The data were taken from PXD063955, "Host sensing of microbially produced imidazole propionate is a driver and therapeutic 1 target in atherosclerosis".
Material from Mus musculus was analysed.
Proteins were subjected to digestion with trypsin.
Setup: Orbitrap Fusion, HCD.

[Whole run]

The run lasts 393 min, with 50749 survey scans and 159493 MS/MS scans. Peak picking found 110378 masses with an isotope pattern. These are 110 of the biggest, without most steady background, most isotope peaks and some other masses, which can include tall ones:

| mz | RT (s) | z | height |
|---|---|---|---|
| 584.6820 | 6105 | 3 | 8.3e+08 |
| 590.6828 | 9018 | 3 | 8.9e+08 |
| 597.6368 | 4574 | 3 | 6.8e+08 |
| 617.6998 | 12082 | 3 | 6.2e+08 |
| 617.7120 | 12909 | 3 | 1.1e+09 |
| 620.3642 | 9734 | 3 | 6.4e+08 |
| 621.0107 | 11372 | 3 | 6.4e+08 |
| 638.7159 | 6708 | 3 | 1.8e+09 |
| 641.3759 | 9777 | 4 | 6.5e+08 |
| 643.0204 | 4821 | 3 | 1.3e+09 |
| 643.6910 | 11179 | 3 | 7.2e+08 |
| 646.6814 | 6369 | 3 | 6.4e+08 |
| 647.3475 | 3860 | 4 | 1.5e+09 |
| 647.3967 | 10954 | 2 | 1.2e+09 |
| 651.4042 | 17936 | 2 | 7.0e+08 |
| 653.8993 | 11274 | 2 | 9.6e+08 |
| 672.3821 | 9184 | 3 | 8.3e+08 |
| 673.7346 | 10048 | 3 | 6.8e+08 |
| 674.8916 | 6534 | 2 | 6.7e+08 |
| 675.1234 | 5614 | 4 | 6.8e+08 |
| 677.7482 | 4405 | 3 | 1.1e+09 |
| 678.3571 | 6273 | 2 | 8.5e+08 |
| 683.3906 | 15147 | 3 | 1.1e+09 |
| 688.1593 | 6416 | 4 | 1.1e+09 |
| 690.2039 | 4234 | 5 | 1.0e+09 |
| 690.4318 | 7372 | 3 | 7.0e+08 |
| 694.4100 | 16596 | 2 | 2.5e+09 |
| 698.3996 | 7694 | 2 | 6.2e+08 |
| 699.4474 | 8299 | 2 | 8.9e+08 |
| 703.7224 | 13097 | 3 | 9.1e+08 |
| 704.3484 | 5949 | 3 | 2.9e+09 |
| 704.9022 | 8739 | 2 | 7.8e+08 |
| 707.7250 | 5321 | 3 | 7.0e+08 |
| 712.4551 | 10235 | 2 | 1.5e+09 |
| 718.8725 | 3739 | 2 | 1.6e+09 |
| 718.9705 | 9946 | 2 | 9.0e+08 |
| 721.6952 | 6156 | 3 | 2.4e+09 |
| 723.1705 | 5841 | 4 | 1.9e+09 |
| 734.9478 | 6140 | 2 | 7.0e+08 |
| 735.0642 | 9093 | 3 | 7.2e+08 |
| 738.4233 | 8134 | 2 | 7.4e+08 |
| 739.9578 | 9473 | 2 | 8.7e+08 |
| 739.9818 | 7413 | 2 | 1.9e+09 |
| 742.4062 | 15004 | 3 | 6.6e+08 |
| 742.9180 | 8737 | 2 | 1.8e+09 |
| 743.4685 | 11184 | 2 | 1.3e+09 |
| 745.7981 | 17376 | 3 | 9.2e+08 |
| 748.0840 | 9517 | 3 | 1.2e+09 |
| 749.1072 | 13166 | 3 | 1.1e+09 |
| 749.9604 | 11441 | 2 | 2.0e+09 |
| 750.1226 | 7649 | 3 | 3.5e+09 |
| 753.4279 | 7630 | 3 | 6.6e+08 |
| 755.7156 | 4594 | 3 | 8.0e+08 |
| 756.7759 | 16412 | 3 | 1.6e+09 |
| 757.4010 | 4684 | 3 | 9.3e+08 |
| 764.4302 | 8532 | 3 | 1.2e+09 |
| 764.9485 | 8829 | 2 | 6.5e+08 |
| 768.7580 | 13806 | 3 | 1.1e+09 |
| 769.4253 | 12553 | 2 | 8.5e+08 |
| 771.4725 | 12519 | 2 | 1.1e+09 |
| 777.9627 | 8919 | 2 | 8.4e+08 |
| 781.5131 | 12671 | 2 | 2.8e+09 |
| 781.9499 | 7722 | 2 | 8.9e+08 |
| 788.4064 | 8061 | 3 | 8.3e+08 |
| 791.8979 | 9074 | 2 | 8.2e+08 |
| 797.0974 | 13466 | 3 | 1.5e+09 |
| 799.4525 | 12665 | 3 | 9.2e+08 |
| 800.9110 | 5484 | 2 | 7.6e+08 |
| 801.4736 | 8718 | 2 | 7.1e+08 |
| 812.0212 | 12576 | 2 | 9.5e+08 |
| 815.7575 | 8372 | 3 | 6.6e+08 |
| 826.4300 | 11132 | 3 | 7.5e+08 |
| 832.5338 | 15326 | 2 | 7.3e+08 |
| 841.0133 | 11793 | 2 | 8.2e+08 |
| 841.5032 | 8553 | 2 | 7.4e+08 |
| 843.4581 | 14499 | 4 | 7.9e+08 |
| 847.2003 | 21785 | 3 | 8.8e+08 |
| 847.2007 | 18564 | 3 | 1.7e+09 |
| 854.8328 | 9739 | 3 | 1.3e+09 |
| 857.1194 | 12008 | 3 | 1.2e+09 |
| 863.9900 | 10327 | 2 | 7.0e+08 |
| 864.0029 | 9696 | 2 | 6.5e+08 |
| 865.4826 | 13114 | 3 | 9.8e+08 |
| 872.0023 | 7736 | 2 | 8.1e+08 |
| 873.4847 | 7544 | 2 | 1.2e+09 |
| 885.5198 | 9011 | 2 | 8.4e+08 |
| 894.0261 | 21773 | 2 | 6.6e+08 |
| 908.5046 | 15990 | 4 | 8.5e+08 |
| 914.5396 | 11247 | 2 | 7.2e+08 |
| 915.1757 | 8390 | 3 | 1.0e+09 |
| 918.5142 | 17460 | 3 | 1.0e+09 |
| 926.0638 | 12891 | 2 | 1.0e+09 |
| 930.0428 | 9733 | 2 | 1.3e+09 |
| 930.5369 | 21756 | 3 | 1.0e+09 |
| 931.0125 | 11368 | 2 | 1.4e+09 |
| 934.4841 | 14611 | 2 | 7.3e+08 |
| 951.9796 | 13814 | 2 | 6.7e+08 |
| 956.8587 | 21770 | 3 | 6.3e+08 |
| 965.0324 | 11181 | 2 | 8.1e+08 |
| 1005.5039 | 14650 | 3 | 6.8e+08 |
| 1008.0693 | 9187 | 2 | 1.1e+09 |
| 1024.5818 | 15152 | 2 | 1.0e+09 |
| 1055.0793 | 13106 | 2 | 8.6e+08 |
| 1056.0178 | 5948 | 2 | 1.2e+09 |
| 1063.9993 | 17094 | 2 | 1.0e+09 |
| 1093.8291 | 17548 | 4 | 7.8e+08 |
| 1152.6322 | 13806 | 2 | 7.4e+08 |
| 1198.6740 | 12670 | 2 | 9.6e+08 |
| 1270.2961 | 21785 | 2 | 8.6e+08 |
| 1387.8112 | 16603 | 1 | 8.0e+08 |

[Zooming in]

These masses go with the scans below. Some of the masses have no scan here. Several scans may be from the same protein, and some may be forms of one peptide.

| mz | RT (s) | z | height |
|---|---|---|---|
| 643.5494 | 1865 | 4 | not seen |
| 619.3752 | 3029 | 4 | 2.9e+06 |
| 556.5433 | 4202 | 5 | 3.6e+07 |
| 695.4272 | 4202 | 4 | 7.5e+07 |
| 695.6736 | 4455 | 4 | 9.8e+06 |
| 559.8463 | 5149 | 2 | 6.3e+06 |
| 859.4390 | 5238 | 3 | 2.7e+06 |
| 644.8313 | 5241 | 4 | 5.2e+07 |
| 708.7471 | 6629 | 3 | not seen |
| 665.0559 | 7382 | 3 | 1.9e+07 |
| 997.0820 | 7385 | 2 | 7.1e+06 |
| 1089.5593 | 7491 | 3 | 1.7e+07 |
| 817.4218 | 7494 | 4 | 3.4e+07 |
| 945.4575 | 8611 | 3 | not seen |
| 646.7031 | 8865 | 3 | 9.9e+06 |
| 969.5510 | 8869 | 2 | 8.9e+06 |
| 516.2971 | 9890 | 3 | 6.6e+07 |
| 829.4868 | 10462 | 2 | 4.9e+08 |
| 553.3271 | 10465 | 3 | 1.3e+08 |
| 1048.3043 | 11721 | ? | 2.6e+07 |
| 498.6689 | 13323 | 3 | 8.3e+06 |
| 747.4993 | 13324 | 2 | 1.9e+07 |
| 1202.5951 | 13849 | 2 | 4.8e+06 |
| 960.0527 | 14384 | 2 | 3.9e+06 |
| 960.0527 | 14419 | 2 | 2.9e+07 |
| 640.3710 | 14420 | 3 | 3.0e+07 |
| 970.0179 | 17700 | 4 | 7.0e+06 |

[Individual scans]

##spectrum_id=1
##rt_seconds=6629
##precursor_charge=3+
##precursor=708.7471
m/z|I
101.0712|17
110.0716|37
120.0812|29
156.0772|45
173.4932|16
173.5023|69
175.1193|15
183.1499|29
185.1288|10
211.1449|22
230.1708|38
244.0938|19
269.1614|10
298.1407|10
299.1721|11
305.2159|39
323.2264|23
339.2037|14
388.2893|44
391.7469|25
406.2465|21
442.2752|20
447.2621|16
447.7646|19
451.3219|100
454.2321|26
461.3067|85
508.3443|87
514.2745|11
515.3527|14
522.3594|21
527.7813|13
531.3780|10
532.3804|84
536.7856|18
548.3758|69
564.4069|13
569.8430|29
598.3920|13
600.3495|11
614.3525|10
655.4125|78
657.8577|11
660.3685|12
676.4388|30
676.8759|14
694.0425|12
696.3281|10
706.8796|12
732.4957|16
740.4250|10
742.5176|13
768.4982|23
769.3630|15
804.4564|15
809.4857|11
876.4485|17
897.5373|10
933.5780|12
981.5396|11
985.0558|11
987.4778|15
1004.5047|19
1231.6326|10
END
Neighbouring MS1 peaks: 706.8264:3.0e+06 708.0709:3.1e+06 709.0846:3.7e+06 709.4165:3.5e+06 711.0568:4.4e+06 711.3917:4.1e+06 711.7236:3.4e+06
Assignments:
101.0712	Q immonium
120.0812	F immonium
305.2159	whole tag
339.2037	int. PLQ
451.3219	y1
454.2321	int. PLQD
508.3443	y2
515.3527	b2-17
532.3804	b2
614.3525	b8^2
655.4125	y3
742.5176	b4
768.4982	y4
897.5373	y5
Sequences that fit:
* VK[+304.2071]PLQDQNELFGK[+304.2071] (confident)

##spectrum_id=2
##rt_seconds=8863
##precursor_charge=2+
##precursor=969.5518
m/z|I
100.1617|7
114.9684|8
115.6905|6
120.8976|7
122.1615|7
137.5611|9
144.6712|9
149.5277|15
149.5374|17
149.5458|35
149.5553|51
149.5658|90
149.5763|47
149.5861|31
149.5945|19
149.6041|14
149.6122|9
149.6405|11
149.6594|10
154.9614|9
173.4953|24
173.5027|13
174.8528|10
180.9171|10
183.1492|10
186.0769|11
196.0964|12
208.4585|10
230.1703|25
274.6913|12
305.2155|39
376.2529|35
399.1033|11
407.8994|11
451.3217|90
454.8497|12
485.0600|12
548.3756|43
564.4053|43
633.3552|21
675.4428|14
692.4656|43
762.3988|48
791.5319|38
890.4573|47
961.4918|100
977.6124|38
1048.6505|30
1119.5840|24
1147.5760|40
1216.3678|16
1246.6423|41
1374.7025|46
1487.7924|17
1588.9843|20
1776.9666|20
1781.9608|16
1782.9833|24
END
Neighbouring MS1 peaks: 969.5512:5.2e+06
Assignments:
305.2155	whole tag
376.2529	b1
451.3217	y1
564.4053	y2
633.3552	b3
675.4428	y3-17
692.4656	y3
762.3988	b4
791.5319	y4
890.4573	b5
961.4918	b6
977.6124	y5
1048.6505	y6
1119.5840	a7
1147.5760	b7
1246.6423	b8
1374.7025	b9
1487.7924	b10
Sequences that fit:
* [+304.2071]-AQEEQAWVQLK[+304.2071] (confident)

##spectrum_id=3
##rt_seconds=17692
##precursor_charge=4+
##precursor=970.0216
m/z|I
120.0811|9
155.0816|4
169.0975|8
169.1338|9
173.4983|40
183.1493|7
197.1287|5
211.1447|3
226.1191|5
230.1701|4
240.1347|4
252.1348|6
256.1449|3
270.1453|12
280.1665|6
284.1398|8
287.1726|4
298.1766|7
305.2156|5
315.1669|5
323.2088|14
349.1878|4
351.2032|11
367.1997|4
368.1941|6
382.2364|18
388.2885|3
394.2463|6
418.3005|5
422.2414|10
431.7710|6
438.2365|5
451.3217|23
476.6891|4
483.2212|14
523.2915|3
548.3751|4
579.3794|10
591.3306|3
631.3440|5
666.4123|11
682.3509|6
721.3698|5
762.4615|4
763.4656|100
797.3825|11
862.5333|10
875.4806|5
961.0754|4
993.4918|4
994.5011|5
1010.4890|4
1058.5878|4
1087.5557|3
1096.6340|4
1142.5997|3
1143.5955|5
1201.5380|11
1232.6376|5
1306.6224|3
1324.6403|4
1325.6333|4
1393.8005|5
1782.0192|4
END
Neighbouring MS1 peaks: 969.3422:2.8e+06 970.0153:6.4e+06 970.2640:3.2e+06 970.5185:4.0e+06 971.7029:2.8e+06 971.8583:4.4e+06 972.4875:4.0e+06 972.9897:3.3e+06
Assignments: no ion series assigned
Sequences that fit: no peptide assigned

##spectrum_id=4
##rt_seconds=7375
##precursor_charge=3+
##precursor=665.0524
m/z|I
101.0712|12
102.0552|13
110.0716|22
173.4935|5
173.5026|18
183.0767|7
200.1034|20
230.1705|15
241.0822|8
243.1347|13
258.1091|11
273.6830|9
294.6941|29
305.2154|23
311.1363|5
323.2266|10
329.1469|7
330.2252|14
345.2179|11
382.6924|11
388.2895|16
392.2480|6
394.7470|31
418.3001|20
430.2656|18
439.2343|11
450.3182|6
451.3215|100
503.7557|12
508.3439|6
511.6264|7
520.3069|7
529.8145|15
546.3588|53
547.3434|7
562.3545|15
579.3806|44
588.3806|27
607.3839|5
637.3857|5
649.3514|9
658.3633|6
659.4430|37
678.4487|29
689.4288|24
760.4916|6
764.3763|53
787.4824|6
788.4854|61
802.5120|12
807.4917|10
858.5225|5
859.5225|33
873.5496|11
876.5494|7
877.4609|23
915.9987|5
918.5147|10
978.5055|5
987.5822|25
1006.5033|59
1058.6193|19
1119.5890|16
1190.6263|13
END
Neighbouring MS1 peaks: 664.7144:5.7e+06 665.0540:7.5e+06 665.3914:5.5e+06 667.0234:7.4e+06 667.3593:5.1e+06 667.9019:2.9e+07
Assignments:
101.0712	Q immonium
102.0552	E immonium
305.2154	whole tag
311.1363	int. EAQ-18
329.1469	int. EAQ
418.3001	b1
451.3215	y1
546.3588	b2
562.3545	y2-17
579.3806	y2
659.4430	b3
678.4487	y3
760.4916	a4
788.4854	b4
807.4917	y4
859.5225	b5
987.5822	b6
1058.6193	b7
Sequences that fit:
* [+304.2071]-LQLEAQAQEVQK[+304.2071] (fairly confident)

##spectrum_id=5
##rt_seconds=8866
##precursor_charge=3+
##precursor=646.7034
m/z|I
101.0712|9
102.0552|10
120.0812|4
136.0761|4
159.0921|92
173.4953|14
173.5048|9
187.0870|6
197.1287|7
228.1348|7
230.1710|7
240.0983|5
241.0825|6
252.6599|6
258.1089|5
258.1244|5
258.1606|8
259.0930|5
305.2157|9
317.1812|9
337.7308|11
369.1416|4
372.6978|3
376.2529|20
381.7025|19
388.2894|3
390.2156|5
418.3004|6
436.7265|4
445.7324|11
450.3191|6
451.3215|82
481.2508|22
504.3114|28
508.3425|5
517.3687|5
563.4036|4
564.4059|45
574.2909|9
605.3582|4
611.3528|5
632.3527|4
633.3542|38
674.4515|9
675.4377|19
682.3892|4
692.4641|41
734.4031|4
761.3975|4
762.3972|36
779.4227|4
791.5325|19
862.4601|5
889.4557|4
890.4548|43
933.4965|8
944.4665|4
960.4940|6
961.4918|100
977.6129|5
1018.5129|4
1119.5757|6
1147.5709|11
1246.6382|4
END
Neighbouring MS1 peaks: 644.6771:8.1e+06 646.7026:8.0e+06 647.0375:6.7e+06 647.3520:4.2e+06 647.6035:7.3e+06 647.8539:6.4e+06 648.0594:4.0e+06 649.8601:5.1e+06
Same neutral mass as scan 2, at another charge and at about the same time. The peaks in common include scan 2's b6, b7, b8, y1, y2, y3, y4 and y5.
Assignments:
101.0712	Q immonium
102.0552	E immonium
159.0921	W immonium
228.1348	int. VQ
240.0983	int. QE-18
241.0825	int. EE-18
258.1089	int. QE
258.1244	int. AW
259.0930	int. EE
305.2157	whole tag
376.2529	b1
451.3215	y1
504.3114	b2
564.4059	y2
605.3582	a3
633.3542	b3
674.4515	y3-18
675.4377	y3-17
692.4641	y3
734.4031	a4
762.3972	b4
791.5325	y4
862.4601	a5
890.4548	b5
933.4965	a6
944.4665	b6-17
961.4918	b6
977.6129	y5
1119.5757	a7
1147.5709	b7
1246.6382	b8
Sequences that fit:
* [+304.2071]-AQEEQAWVQLK[+304.2071] (confident)

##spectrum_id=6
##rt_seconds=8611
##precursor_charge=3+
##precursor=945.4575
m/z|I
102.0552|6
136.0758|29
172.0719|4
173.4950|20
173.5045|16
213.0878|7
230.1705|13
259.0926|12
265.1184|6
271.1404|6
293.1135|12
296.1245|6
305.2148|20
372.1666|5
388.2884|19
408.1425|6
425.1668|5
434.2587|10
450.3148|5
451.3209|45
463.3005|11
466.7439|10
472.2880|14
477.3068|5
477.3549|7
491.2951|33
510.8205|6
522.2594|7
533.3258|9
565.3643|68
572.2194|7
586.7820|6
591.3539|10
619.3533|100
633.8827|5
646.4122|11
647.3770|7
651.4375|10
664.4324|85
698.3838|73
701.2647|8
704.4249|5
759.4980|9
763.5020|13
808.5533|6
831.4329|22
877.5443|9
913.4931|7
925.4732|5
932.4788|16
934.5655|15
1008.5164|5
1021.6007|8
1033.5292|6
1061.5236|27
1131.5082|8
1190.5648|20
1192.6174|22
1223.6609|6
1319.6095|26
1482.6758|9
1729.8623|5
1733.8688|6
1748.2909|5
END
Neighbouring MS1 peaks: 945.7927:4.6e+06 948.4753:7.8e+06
Assignments:
102.0552	E immonium
136.0758	Y immonium
172.0719	int. GN
213.0878	int. PD
259.0926	int. EE
265.1184	int. EY-28
271.1404	int. GNV
293.1135	int. EY
305.2148	whole tag
408.1425	int. YED
451.3209	y1
463.3005	a1
491.2951	b1
565.3643	y2
572.2194	int. PDTEE
591.3539	a2
619.3533	b2
664.4324	y3
701.2647	int. PDTEEE
763.5020	y4
831.4329	b4
877.5443	y5
932.4788	b5
934.5655	y6
1021.6007	y7
1033.5292	a6
1061.5236	b6
1190.5648	b7
1223.6609	y9
1319.6095	b8
1482.6758	b9
Sequences that fit:
* [+304.2071]-WQPDTEEEYEDSSGNVVNK[+304.2071] (confident)
Probable second peptide in the scan: [+304.2071]-EVLLSAC[+57.0215]DPEVPTR (2+, m/z 945.50): y4 472.2880, b2 533.3258, b3 646.4122, y6 698.3838, b4 759.4980, y10 1131.5082, b8 1192.6174

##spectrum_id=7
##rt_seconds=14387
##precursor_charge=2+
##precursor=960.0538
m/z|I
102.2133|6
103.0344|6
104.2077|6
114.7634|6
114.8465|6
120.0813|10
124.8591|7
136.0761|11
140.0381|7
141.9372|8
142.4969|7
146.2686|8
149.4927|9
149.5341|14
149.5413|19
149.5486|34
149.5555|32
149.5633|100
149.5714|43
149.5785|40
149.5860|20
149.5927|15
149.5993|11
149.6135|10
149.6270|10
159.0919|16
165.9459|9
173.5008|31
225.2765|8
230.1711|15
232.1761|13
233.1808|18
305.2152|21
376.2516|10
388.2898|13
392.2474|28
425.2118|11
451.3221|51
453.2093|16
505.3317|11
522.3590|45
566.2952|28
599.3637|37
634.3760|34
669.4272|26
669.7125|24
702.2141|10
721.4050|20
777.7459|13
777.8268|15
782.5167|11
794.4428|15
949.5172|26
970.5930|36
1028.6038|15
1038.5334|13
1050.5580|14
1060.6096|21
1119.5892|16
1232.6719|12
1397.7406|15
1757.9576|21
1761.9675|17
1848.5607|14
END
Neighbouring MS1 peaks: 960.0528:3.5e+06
Assignments:
120.0813	F immonium
305.2152	whole tag
392.2474	b1
451.3221	y1
505.3317	b2
522.3590	y2
634.3760	b3
669.4272	y3
721.4050	b4
782.5167	y4
949.5172	b6
970.5930	y6
1050.5580	b7
1119.5892	b8-18
1232.6719	b9-18
1397.7406	b10
Sequences that fit:
* [+304.2071]-SLESLDTSLFAK[+304.2071] (confident)

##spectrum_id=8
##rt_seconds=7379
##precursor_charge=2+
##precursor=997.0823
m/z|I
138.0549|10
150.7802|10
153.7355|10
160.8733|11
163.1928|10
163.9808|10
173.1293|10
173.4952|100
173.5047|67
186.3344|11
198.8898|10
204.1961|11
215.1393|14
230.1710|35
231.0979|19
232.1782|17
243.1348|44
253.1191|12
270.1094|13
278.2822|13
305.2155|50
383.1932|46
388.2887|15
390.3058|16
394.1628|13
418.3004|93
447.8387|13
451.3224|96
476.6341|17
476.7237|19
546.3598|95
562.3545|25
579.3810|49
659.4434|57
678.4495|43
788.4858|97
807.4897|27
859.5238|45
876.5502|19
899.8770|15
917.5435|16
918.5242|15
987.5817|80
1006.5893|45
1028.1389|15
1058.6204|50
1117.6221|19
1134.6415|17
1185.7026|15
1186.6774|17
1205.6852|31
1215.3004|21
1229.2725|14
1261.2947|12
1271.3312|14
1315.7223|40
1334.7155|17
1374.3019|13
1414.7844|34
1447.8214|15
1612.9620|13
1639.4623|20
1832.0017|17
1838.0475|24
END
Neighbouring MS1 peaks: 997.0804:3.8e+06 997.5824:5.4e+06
The same neutral mass as scan 4, at another charge and at about the same time. Shared peaks include scan 4's b4, b5, b6, b7, y1, y2, y3 and y4.
Assignments:
215.1393	int. LE-28
243.1348	int. LE
305.2155	whole tag
390.3058	a1
418.3004	b1
451.3224	y1
546.3598	b2
562.3545	y2-17
579.3810	y2
659.4434	b3
678.4495	y3
788.4858	b4
807.4897	y4
859.5238	b5
917.5435	y5-18
918.5242	y5-17
987.5817	b6
1006.5893	y6
1058.6204	b7
1117.6221	y7-17
1134.6415	y7
1186.6774	b8
1205.6852	y8
1315.7223	b9
1414.7844	b10
1447.8214	y10
Sequences that fit:
* [+304.2071]-LQLEAQAQEVQK[+304.2071] (confident)

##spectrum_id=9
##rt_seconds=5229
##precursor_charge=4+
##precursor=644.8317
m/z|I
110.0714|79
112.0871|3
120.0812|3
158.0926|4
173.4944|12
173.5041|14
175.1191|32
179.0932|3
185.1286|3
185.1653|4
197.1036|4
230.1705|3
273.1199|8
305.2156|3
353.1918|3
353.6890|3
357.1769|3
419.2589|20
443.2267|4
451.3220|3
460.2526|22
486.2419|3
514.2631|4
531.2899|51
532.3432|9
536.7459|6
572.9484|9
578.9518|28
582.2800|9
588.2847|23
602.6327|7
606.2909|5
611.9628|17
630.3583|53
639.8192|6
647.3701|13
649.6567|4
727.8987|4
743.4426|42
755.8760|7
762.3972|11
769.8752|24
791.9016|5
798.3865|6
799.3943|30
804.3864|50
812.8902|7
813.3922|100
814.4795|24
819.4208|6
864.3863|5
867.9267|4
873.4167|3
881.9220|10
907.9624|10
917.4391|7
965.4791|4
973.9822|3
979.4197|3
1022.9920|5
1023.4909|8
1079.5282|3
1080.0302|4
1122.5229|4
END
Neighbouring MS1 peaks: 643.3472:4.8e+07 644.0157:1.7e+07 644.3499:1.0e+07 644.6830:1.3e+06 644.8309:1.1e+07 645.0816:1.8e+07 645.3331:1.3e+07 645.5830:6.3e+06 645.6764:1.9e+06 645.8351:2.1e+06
Assignments:
110.0714	H immonium
112.0871	R-17 immonium
158.0926	y1-17
175.1191	y1
185.1286	int. AL
273.1199	y2-17
305.2156	whole tag
357.1769	int. AGID
419.2589	b1
443.2267	y4-17
460.2526	y4
514.2631	y5-17
531.2899	y5
532.3432	b2
588.2847	b13^3
611.9628	b14^3
630.3583	y6
639.8192	b9^2
647.3701	b3
649.6567	b15^3
727.8987	y13^2
743.4426	y7
762.3972	b4
769.8752	b11^2
804.3864	b12-18^2
813.3922	b12^2
814.4795	y8
819.4208	b5
873.4167	b13-17^2
881.9220	b13^2
907.9624	y17^2
917.4391	b14^2
965.4791	y18^2
973.9822	b15^2
1022.9920	y19^2
1023.4909	y19^2+i
1079.5282	y20^2
1080.0302	y20^2+i
1122.5229	b8
Sequences that fit:
* [+304.2071]-NIDDGTSDRPYSHALVAGIDR (confident)

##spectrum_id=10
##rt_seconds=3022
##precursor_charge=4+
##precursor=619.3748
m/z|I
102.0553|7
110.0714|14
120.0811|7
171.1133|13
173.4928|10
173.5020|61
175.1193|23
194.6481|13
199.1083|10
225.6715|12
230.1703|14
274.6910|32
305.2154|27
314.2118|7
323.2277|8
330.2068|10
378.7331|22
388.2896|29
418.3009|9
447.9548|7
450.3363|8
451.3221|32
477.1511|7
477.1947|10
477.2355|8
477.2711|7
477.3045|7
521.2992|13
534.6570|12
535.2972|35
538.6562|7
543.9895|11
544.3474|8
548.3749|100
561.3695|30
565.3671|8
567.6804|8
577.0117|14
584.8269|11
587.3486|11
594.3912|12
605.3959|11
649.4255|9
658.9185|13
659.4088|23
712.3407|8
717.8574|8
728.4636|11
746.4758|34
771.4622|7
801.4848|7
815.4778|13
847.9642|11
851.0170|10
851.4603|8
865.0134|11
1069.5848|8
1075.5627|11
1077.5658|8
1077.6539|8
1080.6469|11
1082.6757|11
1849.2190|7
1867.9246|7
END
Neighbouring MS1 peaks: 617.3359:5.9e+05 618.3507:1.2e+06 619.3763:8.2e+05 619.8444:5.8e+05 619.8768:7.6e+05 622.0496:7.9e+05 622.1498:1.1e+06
Assignments:
102.0553	E immonium
274.6910	y2^2
305.2154	whole tag
451.3221	y1
543.9895	b9^3
544.3474	b2-17
548.3749	y2
561.3695	b2
577.0117	b10^3
594.3912	b5^2
649.4255	y3
658.9185	b6^2
659.4088	int. PK[+304.2071]E
728.4636	y4-18
746.4758	y4
815.4778	b9^2
865.0134	b10^2
Sequences that fit:
* [+304.2071]-KQPPK[+304.2071]EPSEVPTPK[+304.2071] (tentative)
* K[+304.2071]QPPK[+304.2071]EPSEVPTPK[+304.2071] (tentative)
Localization is not certain.

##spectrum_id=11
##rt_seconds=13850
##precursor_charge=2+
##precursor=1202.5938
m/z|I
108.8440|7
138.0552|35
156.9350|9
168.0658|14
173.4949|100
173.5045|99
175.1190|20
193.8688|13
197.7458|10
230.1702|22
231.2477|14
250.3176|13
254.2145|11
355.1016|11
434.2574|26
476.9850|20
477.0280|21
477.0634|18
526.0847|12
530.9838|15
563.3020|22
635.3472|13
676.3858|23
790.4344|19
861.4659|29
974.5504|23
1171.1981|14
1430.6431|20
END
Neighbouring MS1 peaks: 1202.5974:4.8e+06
Assignments:
175.1190	y1
434.2574	b1
563.3020	b2
676.3858	b3
790.4344	b4
861.4659	b5
974.5504	b6
1430.6431	y12
Sequences that fit:
* [+304.2071]-EELNAISGPNEFAEFYNR (fairly confident)

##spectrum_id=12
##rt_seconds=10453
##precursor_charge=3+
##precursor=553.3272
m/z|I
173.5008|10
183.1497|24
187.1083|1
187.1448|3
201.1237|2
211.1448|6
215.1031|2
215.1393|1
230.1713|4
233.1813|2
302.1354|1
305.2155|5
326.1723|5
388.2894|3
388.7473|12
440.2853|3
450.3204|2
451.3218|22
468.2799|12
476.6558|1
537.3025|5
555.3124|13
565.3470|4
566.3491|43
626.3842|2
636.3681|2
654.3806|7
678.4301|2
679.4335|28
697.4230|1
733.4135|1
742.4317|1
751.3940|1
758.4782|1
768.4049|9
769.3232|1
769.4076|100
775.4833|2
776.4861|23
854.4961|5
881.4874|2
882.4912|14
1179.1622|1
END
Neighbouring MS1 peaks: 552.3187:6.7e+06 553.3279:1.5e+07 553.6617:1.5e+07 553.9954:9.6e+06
Assignments:
183.1497	int. IP-28
187.1083	int. SV
211.1448	int. IP
215.1031	int. VD
302.1354	int. SVD
305.2155	whole tag
326.1723	int. DIP
388.7473	y4^2
440.2853	a1
451.3218	y1
468.2799	b1
537.3025	b2-18
555.3124	b2
566.3491	y2
626.3842	a3
636.3681	b3-18
654.3806	b3
679.4335	y3
751.3940	b4-18
758.4782	y4-18
769.4076	b4
776.4861	y4
854.4961	a5
882.4912	b5
Sequences that fit:
* [+304.2071]-YSVDIPLDK[+304.2071] (confident)

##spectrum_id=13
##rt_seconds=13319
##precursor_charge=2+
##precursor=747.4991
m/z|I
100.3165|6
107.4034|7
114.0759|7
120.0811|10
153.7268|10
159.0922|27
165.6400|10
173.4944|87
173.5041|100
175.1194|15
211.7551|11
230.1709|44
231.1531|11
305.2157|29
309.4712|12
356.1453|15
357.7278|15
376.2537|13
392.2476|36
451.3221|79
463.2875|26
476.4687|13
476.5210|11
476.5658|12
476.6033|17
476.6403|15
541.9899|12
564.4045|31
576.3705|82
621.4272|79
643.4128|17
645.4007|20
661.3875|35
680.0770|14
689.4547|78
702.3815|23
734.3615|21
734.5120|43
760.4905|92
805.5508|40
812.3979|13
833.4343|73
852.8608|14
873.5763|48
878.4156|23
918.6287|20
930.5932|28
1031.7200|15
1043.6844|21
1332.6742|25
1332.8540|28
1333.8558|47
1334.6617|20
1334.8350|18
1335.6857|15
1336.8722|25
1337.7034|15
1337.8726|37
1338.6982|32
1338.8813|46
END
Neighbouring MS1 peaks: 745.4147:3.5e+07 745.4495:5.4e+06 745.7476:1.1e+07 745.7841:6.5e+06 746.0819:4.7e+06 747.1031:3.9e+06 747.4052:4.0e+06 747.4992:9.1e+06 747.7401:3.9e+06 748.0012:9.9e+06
Assignments:
305.2157	whole tag
392.2476	b1
451.3221	y1
463.2875	b2
564.4045	y2
576.3705	b3
621.4272	y3
689.4547	b4
734.5120	y4
760.4905	b5
805.5508	y5
873.5763	b6
918.6287	y6
930.5932	b7
1031.7200	y7
1043.6844	b8
Sequences that fit:
* [+304.2071]-SALLALGLK[+304.2071] (confident)

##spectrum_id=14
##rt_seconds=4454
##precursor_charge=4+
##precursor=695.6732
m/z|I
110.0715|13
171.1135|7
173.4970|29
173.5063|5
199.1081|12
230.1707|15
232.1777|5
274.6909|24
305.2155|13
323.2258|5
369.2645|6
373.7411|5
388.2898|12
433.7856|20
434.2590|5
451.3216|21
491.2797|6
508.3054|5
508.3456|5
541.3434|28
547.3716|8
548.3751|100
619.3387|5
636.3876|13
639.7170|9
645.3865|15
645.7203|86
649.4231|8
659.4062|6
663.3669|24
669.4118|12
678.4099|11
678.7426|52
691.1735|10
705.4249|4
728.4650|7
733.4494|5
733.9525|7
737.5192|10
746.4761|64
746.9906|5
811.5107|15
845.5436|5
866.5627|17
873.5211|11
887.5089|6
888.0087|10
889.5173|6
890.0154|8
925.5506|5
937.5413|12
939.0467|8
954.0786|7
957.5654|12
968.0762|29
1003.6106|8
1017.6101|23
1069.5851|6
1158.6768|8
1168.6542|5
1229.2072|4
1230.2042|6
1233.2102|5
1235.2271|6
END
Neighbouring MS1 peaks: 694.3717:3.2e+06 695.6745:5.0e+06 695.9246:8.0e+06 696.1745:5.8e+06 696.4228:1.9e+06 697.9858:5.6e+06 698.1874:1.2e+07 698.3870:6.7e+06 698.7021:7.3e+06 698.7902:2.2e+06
Assignments:
171.1135	int. PT-28
199.1081	int. PT
274.6909	y2^2
305.2155	whole tag
369.2645	b1^2
373.7411	y4^2
433.7856	b2^2
451.3216	y1
541.3434	b6^3
548.3751	y2
645.7203	b9^3
649.4231	y3
659.4062	int. PK[+304.2071]E
678.7426	b10^3
691.1735	p-18^4
728.4650	y4-18
737.5192	b1
746.4761	y4
746.9906	b5^2
811.5107	b6^2
845.5436	y5
866.5627	b2
957.5654	y12^2
968.0762	b9^2
1017.6101	b10^2
1158.6768	y8
Sequences that fit:
* [+304.2071]-K[+304.2071]Q[+0.9840]PPK[+304.2071]EPSEVPTPK[+304.2071] (confident)

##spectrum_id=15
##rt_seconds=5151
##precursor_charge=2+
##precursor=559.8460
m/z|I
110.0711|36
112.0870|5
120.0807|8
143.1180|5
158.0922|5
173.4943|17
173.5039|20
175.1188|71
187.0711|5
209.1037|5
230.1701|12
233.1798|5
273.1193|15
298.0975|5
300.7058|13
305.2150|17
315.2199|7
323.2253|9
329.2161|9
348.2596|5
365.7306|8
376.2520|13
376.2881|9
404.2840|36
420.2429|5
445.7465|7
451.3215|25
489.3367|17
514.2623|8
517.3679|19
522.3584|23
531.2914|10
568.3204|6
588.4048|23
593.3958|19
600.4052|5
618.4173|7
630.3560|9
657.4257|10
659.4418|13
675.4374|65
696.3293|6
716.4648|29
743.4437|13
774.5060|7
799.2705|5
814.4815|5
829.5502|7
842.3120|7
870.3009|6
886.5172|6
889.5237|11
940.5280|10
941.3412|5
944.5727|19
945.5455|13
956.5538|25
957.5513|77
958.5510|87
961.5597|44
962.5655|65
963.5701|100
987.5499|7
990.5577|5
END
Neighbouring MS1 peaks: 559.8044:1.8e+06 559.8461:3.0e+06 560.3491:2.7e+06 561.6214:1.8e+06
Against scan 9, this peptide measures about 1457.62 Da lighter. Recurring here: scan 9's y1, y5, y6 and y7.
Assignments:
112.0870	R-17 immonium
158.0922	y1-17
175.1188	y1
273.1193	y2-17
305.2150	whole tag
348.2596	a1
376.2520	b1
489.3367	b2
514.2623	y5-17
531.2914	y5
588.4048	b3
630.3560	y6
659.4418	b4
716.4648	b5
743.4437	y7
829.5502	b6
944.5727	b7
Sequences that fit:
* [+304.2071]-ALVAGIDR (confident)

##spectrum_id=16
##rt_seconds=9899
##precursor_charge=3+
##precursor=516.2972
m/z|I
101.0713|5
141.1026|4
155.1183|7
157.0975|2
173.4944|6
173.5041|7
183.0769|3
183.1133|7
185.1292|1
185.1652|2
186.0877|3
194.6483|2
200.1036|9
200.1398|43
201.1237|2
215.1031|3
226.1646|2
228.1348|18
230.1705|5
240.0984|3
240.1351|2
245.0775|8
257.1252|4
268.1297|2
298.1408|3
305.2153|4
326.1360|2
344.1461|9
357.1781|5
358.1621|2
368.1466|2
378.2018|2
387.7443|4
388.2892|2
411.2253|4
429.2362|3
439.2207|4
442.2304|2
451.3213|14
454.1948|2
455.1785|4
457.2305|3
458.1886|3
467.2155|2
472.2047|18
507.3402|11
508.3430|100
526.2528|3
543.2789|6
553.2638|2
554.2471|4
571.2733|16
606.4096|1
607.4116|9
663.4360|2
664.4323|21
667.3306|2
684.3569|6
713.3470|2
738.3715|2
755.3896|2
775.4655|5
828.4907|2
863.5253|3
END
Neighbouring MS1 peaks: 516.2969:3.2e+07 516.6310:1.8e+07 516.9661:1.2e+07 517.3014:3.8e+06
Assignments:
101.0713	Q immonium
226.1646	y1^2
305.2153	whole tag
442.2304	b8^2
451.3213	y1
607.4116	y2
664.4323	y3
755.3896	b7
775.4655	y4-17
863.5253	y5
Sequences that fit:
* [+42.0106]-AGTQQRAQGRK[+304.2071] (tentative)

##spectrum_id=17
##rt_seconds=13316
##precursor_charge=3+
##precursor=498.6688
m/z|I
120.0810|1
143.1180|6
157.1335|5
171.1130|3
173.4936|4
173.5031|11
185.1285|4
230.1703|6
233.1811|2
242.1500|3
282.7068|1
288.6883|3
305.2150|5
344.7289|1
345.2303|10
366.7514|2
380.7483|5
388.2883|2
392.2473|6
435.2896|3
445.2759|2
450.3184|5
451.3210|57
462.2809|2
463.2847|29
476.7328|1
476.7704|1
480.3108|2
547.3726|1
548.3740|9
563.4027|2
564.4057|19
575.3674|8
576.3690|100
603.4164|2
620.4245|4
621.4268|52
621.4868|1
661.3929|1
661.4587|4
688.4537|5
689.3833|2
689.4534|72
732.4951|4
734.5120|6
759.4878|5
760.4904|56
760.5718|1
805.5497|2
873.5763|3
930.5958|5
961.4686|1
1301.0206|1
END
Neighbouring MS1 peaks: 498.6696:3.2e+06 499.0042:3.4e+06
Same neutral mass as scan 13, in a different charge state and at about the same time. Recurring here: scan 13's b5, b6, b7, y1, y2, y3, y4 and y5.
Assignments:
143.1180	int. LG-28
157.1335	int. AL-28
171.1130	int. LG
185.1285	int. AL
242.1500	int. ALG
282.7068	y2^2
305.2150	whole tag
392.2473	b1
435.2896	a2
445.2759	b2-18
451.3210	y1
463.2847	b2
548.3740	a3
564.4057	y2
576.3690	b3
603.4164	y3-18
621.4268	y3
661.4587	a4
689.4534	b4
732.4951	a5
734.5120	y4
760.4904	b5
805.5497	y5
873.5763	b6
930.5958	b7
Sequences that fit:
* [+304.2071]-SALLALGLK[+304.2071] (confident)

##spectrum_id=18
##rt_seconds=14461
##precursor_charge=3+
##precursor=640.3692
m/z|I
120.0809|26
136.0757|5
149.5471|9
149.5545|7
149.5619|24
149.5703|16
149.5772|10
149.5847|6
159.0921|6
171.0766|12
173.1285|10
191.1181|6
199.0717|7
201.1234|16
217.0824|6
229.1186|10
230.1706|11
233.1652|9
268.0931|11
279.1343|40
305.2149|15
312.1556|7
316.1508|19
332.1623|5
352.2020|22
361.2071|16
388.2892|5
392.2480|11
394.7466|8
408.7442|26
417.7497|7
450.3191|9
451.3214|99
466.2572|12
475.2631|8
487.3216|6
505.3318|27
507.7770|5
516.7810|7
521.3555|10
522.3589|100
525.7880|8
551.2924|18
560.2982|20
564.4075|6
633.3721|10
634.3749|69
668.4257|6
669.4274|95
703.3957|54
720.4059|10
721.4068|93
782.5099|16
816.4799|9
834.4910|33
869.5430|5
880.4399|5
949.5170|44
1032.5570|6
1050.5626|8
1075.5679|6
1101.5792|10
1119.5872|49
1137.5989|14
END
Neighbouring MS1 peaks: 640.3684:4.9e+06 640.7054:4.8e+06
Same neutral mass as scan 7, at another charge. Recurring here: that scan's b3, b4, b6, b7, y1, y2, y3 and y4.
Assignments:
120.0809	F immonium
173.1285	int. SL-28
199.0717	int. ES-18
201.1234	int. SL
217.0824	int. ES
229.1186	int. LD
305.2149	whole tag
316.1508	int. SLD
392.2480	b1
451.3214	y1
487.3216	b2-18
505.3318	b2
522.3589	y2
634.3749	b3
669.4274	y3
703.3957	b4-18
721.4068	b4
782.5099	y4
816.4799	b5-18
834.4910	b5
869.5430	y5
949.5170	b6
1032.5570	b7-18
1050.5626	b7
1119.5872	b8-18
1137.5989	b8
Sequences that fit:
* [+304.2071]-SLESLDTSLFAK[+304.2071] (confident)

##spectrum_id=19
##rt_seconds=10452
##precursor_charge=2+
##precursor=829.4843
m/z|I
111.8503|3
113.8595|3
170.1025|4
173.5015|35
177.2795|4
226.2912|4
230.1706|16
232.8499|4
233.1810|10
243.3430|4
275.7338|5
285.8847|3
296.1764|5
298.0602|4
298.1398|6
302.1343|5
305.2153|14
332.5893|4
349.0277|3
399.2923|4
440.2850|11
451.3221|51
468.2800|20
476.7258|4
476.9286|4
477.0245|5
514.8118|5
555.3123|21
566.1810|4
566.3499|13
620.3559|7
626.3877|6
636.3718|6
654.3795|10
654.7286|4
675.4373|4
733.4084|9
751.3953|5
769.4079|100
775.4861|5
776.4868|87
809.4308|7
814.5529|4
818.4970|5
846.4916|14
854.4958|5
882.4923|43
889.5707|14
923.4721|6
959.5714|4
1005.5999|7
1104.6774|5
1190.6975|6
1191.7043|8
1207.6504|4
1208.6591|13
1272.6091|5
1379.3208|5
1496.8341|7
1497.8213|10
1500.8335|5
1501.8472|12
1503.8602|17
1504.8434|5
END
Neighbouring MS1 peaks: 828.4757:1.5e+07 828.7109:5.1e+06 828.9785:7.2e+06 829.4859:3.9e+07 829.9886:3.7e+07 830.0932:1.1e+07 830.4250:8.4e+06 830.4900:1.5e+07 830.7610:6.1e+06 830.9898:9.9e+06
Same neutral mass as scan 12, at another charge and at about the same time. Shared peaks include scan 12's b1, b2, b3, b4, b5, y1, y2 and y4.
Assignments:
302.1343	int. SVD
305.2153	whole tag
440.2850	a1
451.3221	y1
468.2800	b1
555.3123	b2
566.3499	y2
626.3877	a3
636.3718	b3-18
654.3795	b3
751.3953	b4-18
769.4079	b4
776.4868	y4
854.4958	a5
882.4923	b5
889.5707	y5
1190.6975	y8
1191.7043	y8+i
1207.6504	b8
Sequences that fit:
* [+304.2071]-YSVDIPLDK[+304.2071] (confident)
Probable second peptide in the scan: [+304.2071]-EELGLIEQAYDNPHEALSR (3+, m/z 830.09): b4 733.4084, y7 809.4308, b5 846.4916, y8 923.4721, b6 959.5714, y11 1272.6091

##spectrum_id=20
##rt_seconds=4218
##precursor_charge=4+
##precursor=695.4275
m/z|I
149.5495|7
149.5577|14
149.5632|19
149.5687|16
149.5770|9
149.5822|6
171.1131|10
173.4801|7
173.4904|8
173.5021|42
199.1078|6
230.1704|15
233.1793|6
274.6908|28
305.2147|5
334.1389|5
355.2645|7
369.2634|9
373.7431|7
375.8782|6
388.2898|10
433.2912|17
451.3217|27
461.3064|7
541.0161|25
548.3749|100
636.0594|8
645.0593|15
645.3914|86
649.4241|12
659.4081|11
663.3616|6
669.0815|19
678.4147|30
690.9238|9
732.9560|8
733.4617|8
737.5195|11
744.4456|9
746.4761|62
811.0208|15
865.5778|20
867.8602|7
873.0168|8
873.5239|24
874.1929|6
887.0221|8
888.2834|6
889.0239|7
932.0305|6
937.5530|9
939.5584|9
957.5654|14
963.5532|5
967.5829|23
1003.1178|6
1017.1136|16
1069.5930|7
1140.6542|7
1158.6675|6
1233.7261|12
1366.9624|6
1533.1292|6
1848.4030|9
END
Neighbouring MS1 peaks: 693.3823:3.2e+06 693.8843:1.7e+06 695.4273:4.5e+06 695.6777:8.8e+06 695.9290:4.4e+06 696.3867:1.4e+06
Relative to scan 14, this peptide measures about 0.98 Da lighter. Shared peaks include scan 14's y1, y2, y2^2, y3, y4, y4^2, y8 and y12^2. Moved by the same mass, divided by the ion's charge: scan 14's b2 to 865.5778, b2^2 to 433.2912, b6^2 to 811.0208, b6^3 to 541.0161, b9^2 to 967.5829.
Assignments:
171.1131	int. PT-28
199.1078	int. PT
274.6908	y2^2
305.2147	whole tag
369.2634	b1^2
373.7431	y4^2
433.2912	b2^2
451.3217	y1
541.0161	b6^3
548.3749	y2
645.3914	b9^3
649.4241	y3
659.4081	int. PK[+304.2071]E
678.4147	b10^3
690.9238	p-18^4
737.5195	b1
744.4456	b12^3
746.4761	y4
811.0208	b6^2
865.5778	b2
957.5654	y12^2
967.5829	b9^2
1017.1136	b10^2
1140.6542	y8-18
1158.6675	y8
Sequences that fit:
* [+304.2071]-K[+304.2071]QPPK[+304.2071]EPSEVPTPK[+304.2071] (confident)

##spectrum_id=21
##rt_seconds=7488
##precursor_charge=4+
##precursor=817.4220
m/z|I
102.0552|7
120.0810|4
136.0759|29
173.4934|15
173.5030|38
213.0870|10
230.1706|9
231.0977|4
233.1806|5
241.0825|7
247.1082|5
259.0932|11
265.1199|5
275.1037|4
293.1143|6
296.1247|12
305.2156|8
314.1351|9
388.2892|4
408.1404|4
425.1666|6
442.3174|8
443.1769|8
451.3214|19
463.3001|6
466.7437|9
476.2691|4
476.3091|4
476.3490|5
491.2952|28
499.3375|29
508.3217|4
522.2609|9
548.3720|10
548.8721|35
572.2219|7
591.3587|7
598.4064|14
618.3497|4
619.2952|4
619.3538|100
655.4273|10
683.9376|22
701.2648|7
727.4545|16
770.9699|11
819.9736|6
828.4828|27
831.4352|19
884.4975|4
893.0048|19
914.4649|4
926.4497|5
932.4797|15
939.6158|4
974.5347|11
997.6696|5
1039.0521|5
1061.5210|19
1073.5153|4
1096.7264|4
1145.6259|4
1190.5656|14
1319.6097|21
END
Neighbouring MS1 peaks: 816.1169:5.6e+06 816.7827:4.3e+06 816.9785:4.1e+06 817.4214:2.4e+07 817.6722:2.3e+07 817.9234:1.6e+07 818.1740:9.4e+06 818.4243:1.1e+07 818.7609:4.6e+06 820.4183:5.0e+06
Against scan 6, the neutral mass is about 432.31 Da heavier. Recurring here: that scan's b1, b2, b4, b5, b6, b7, b8 and y1. Moved by the same mass: that scan's y2 to 997.6696 (y3 here), y3 to 1096.7264 (y4 here).
Assignments:
102.0552	E immonium
136.0759	Y immonium
213.0870	int. PD
231.0977	int. TE
241.0825	int. EE-18
259.0932	int. EE
265.1199	int. EY-28
275.1037	int. EY-18
293.1143	int. EY
296.1247	int. PDT-18
305.2156	whole tag
314.1351	int. PDT
408.1404	int. YED
442.3174	y2^2
443.1769	int. PDTE
451.3214	y1
463.3001	a1
491.2952	b1
499.3375	y3^2
548.8721	y4^2
572.2219	int. PDTEE
591.3587	a2
598.4064	y5^2
619.3538	b2
655.4273	y6^2
683.9376	y7^2
701.2648	int. PDTEEE
727.4545	y8^2
770.9699	y9^2
819.9736	y10-17^2
828.4828	y10^2
831.4352	b4
884.4975	y11-17^2
893.0048	y11^2
914.4649	b5-18
932.4797	b5
974.5347	y12^2
997.6696	y3
1039.0521	y13^2
1061.5210	b6
1096.7264	y4
1190.5656	b7
1319.6097	b8
Sequences that fit:
* [+304.2071]-WQPDTEEEYEDSSGNVVNK[+304.2071]K[+304.2071] (confident)

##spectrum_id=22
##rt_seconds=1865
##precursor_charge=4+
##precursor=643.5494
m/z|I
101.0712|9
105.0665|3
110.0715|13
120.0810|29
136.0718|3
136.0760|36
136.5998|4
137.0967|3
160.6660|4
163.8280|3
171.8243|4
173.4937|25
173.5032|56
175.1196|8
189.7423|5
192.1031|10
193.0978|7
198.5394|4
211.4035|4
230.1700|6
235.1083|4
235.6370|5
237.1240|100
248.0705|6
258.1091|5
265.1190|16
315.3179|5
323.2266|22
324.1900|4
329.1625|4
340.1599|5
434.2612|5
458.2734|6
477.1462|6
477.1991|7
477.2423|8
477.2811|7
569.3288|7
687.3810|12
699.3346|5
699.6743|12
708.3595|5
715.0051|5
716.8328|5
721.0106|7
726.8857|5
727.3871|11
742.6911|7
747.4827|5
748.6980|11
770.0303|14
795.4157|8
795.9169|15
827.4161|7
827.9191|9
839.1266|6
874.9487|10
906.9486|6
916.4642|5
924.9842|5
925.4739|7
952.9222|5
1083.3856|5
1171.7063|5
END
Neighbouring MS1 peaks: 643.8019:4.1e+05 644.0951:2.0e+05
Assignments: no ion series assigned
Sequences that fit: none found

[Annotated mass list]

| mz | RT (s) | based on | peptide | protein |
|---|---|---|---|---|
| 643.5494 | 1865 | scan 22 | no label | - |
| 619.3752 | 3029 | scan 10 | [+304.2071]-KQPPK[+304.2071]EPSEVPTPK[+304.2071] (site uncertain) | a variant or close relative of Hmga1 |
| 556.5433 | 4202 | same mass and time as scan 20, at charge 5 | [+304.2071]-K[+304.2071]QPPK[+304.2071]EPSEVPTPK[+304.2071] | a variant or close relative of Hmga1 |
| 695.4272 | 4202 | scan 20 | [+304.2071]-K[+304.2071]QPPK[+304.2071]EPSEVPTPK[+304.2071] | a variant or close relative of Hmga1 |
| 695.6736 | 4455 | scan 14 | [+304.2071]-K[+304.2071]Q[+0.9840]PPK[+304.2071]EPSEVPTPK[+304.2071] | a variant or close relative of Hmga1 |
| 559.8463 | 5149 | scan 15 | [+304.2071]-ALVAGIDR | Rpl27 |
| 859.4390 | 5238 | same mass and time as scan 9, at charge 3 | [+304.2071]-NIDDGTSDRPYSHALVAGIDR | Rpl27 |
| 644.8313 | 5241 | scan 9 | [+304.2071]-NIDDGTSDRPYSHALVAGIDR | Rpl27 |
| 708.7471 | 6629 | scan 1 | VK[+304.2071]PLQDQNELFGK[+304.2071] | Sf3a3 |
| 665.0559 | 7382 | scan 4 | [+304.2071]-LQLEAQAQEVQK[+304.2071] | Mrps26 |
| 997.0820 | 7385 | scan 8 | [+304.2071]-LQLEAQAQEVQK[+304.2071] | Mrps26 |
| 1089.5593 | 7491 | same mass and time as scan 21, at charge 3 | [+304.2071]-WQPDTEEEYEDSSGNVVNK[+304.2071]K[+304.2071] | Sf3a3 |
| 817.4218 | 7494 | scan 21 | [+304.2071]-WQPDTEEEYEDSSGNVVNK[+304.2071]K[+304.2071] | Sf3a3 |
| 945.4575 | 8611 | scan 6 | [+304.2071]-WQPDTEEEYEDSSGNVVNK[+304.2071] | Sf3a3 |
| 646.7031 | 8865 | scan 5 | [+304.2071]-AQEEQAWVQLK[+304.2071] | Mrps26 |
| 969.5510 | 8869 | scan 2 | [+304.2071]-AQEEQAWVQLK[+304.2071] | Mrps26 |
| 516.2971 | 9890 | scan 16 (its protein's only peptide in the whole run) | [+42.0106]-AGTQQRAQGRK[+304.2071] (uncertain) | Radil, if the peptide is right (rests on one peptide) |
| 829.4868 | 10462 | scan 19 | [+304.2071]-YSVDIPLDK[+304.2071] | Rpl27 |
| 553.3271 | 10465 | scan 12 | [+304.2071]-YSVDIPLDK[+304.2071] | Rpl27 |
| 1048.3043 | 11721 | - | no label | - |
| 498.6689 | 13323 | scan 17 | [+304.2071]-SALLALGLK[+304.2071] | Sf3a3 |
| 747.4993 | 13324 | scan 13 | [+304.2071]-SALLALGLK[+304.2071] | Sf3a3 |
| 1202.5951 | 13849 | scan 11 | [+304.2071]-EELNAISGPNEFAEFYNR | Sf3a3 |
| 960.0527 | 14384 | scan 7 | [+304.2071]-SLESLDTSLFAK[+304.2071] | Sf3a3 |
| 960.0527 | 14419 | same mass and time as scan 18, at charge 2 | [+304.2071]-SLESLDTSLFAK[+304.2071] | Sf3a3 |
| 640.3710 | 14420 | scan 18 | [+304.2071]-SLESLDTSLFAK[+304.2071] | Sf3a3 |
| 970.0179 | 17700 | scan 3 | no label | - |

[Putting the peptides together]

- Scans 1, 6, 7, 11, 13, 17, 18 and 21: 6 peptides of Splicing factor 3A subunit 3 (Sf3a3, Q9D554). These scans cover residues 70-87, 200-212, 265-273, 292-303 and 471-490 of its 501 residues.
- Scans 2, 4, 5 and 8: 2 peptides of Small ribosomal subunit protein mS26 (Mrps26, Q80ZS3). These scans cover residues 124-135 and 143-153 of its 200 residues.
- Scans 9, 12, 15 and 19: 3 peptides of Large ribosomal subunit protein eL27 (Rpl27, P61358). These scans cover residues 28-48 and 85-93 of its 136 residues.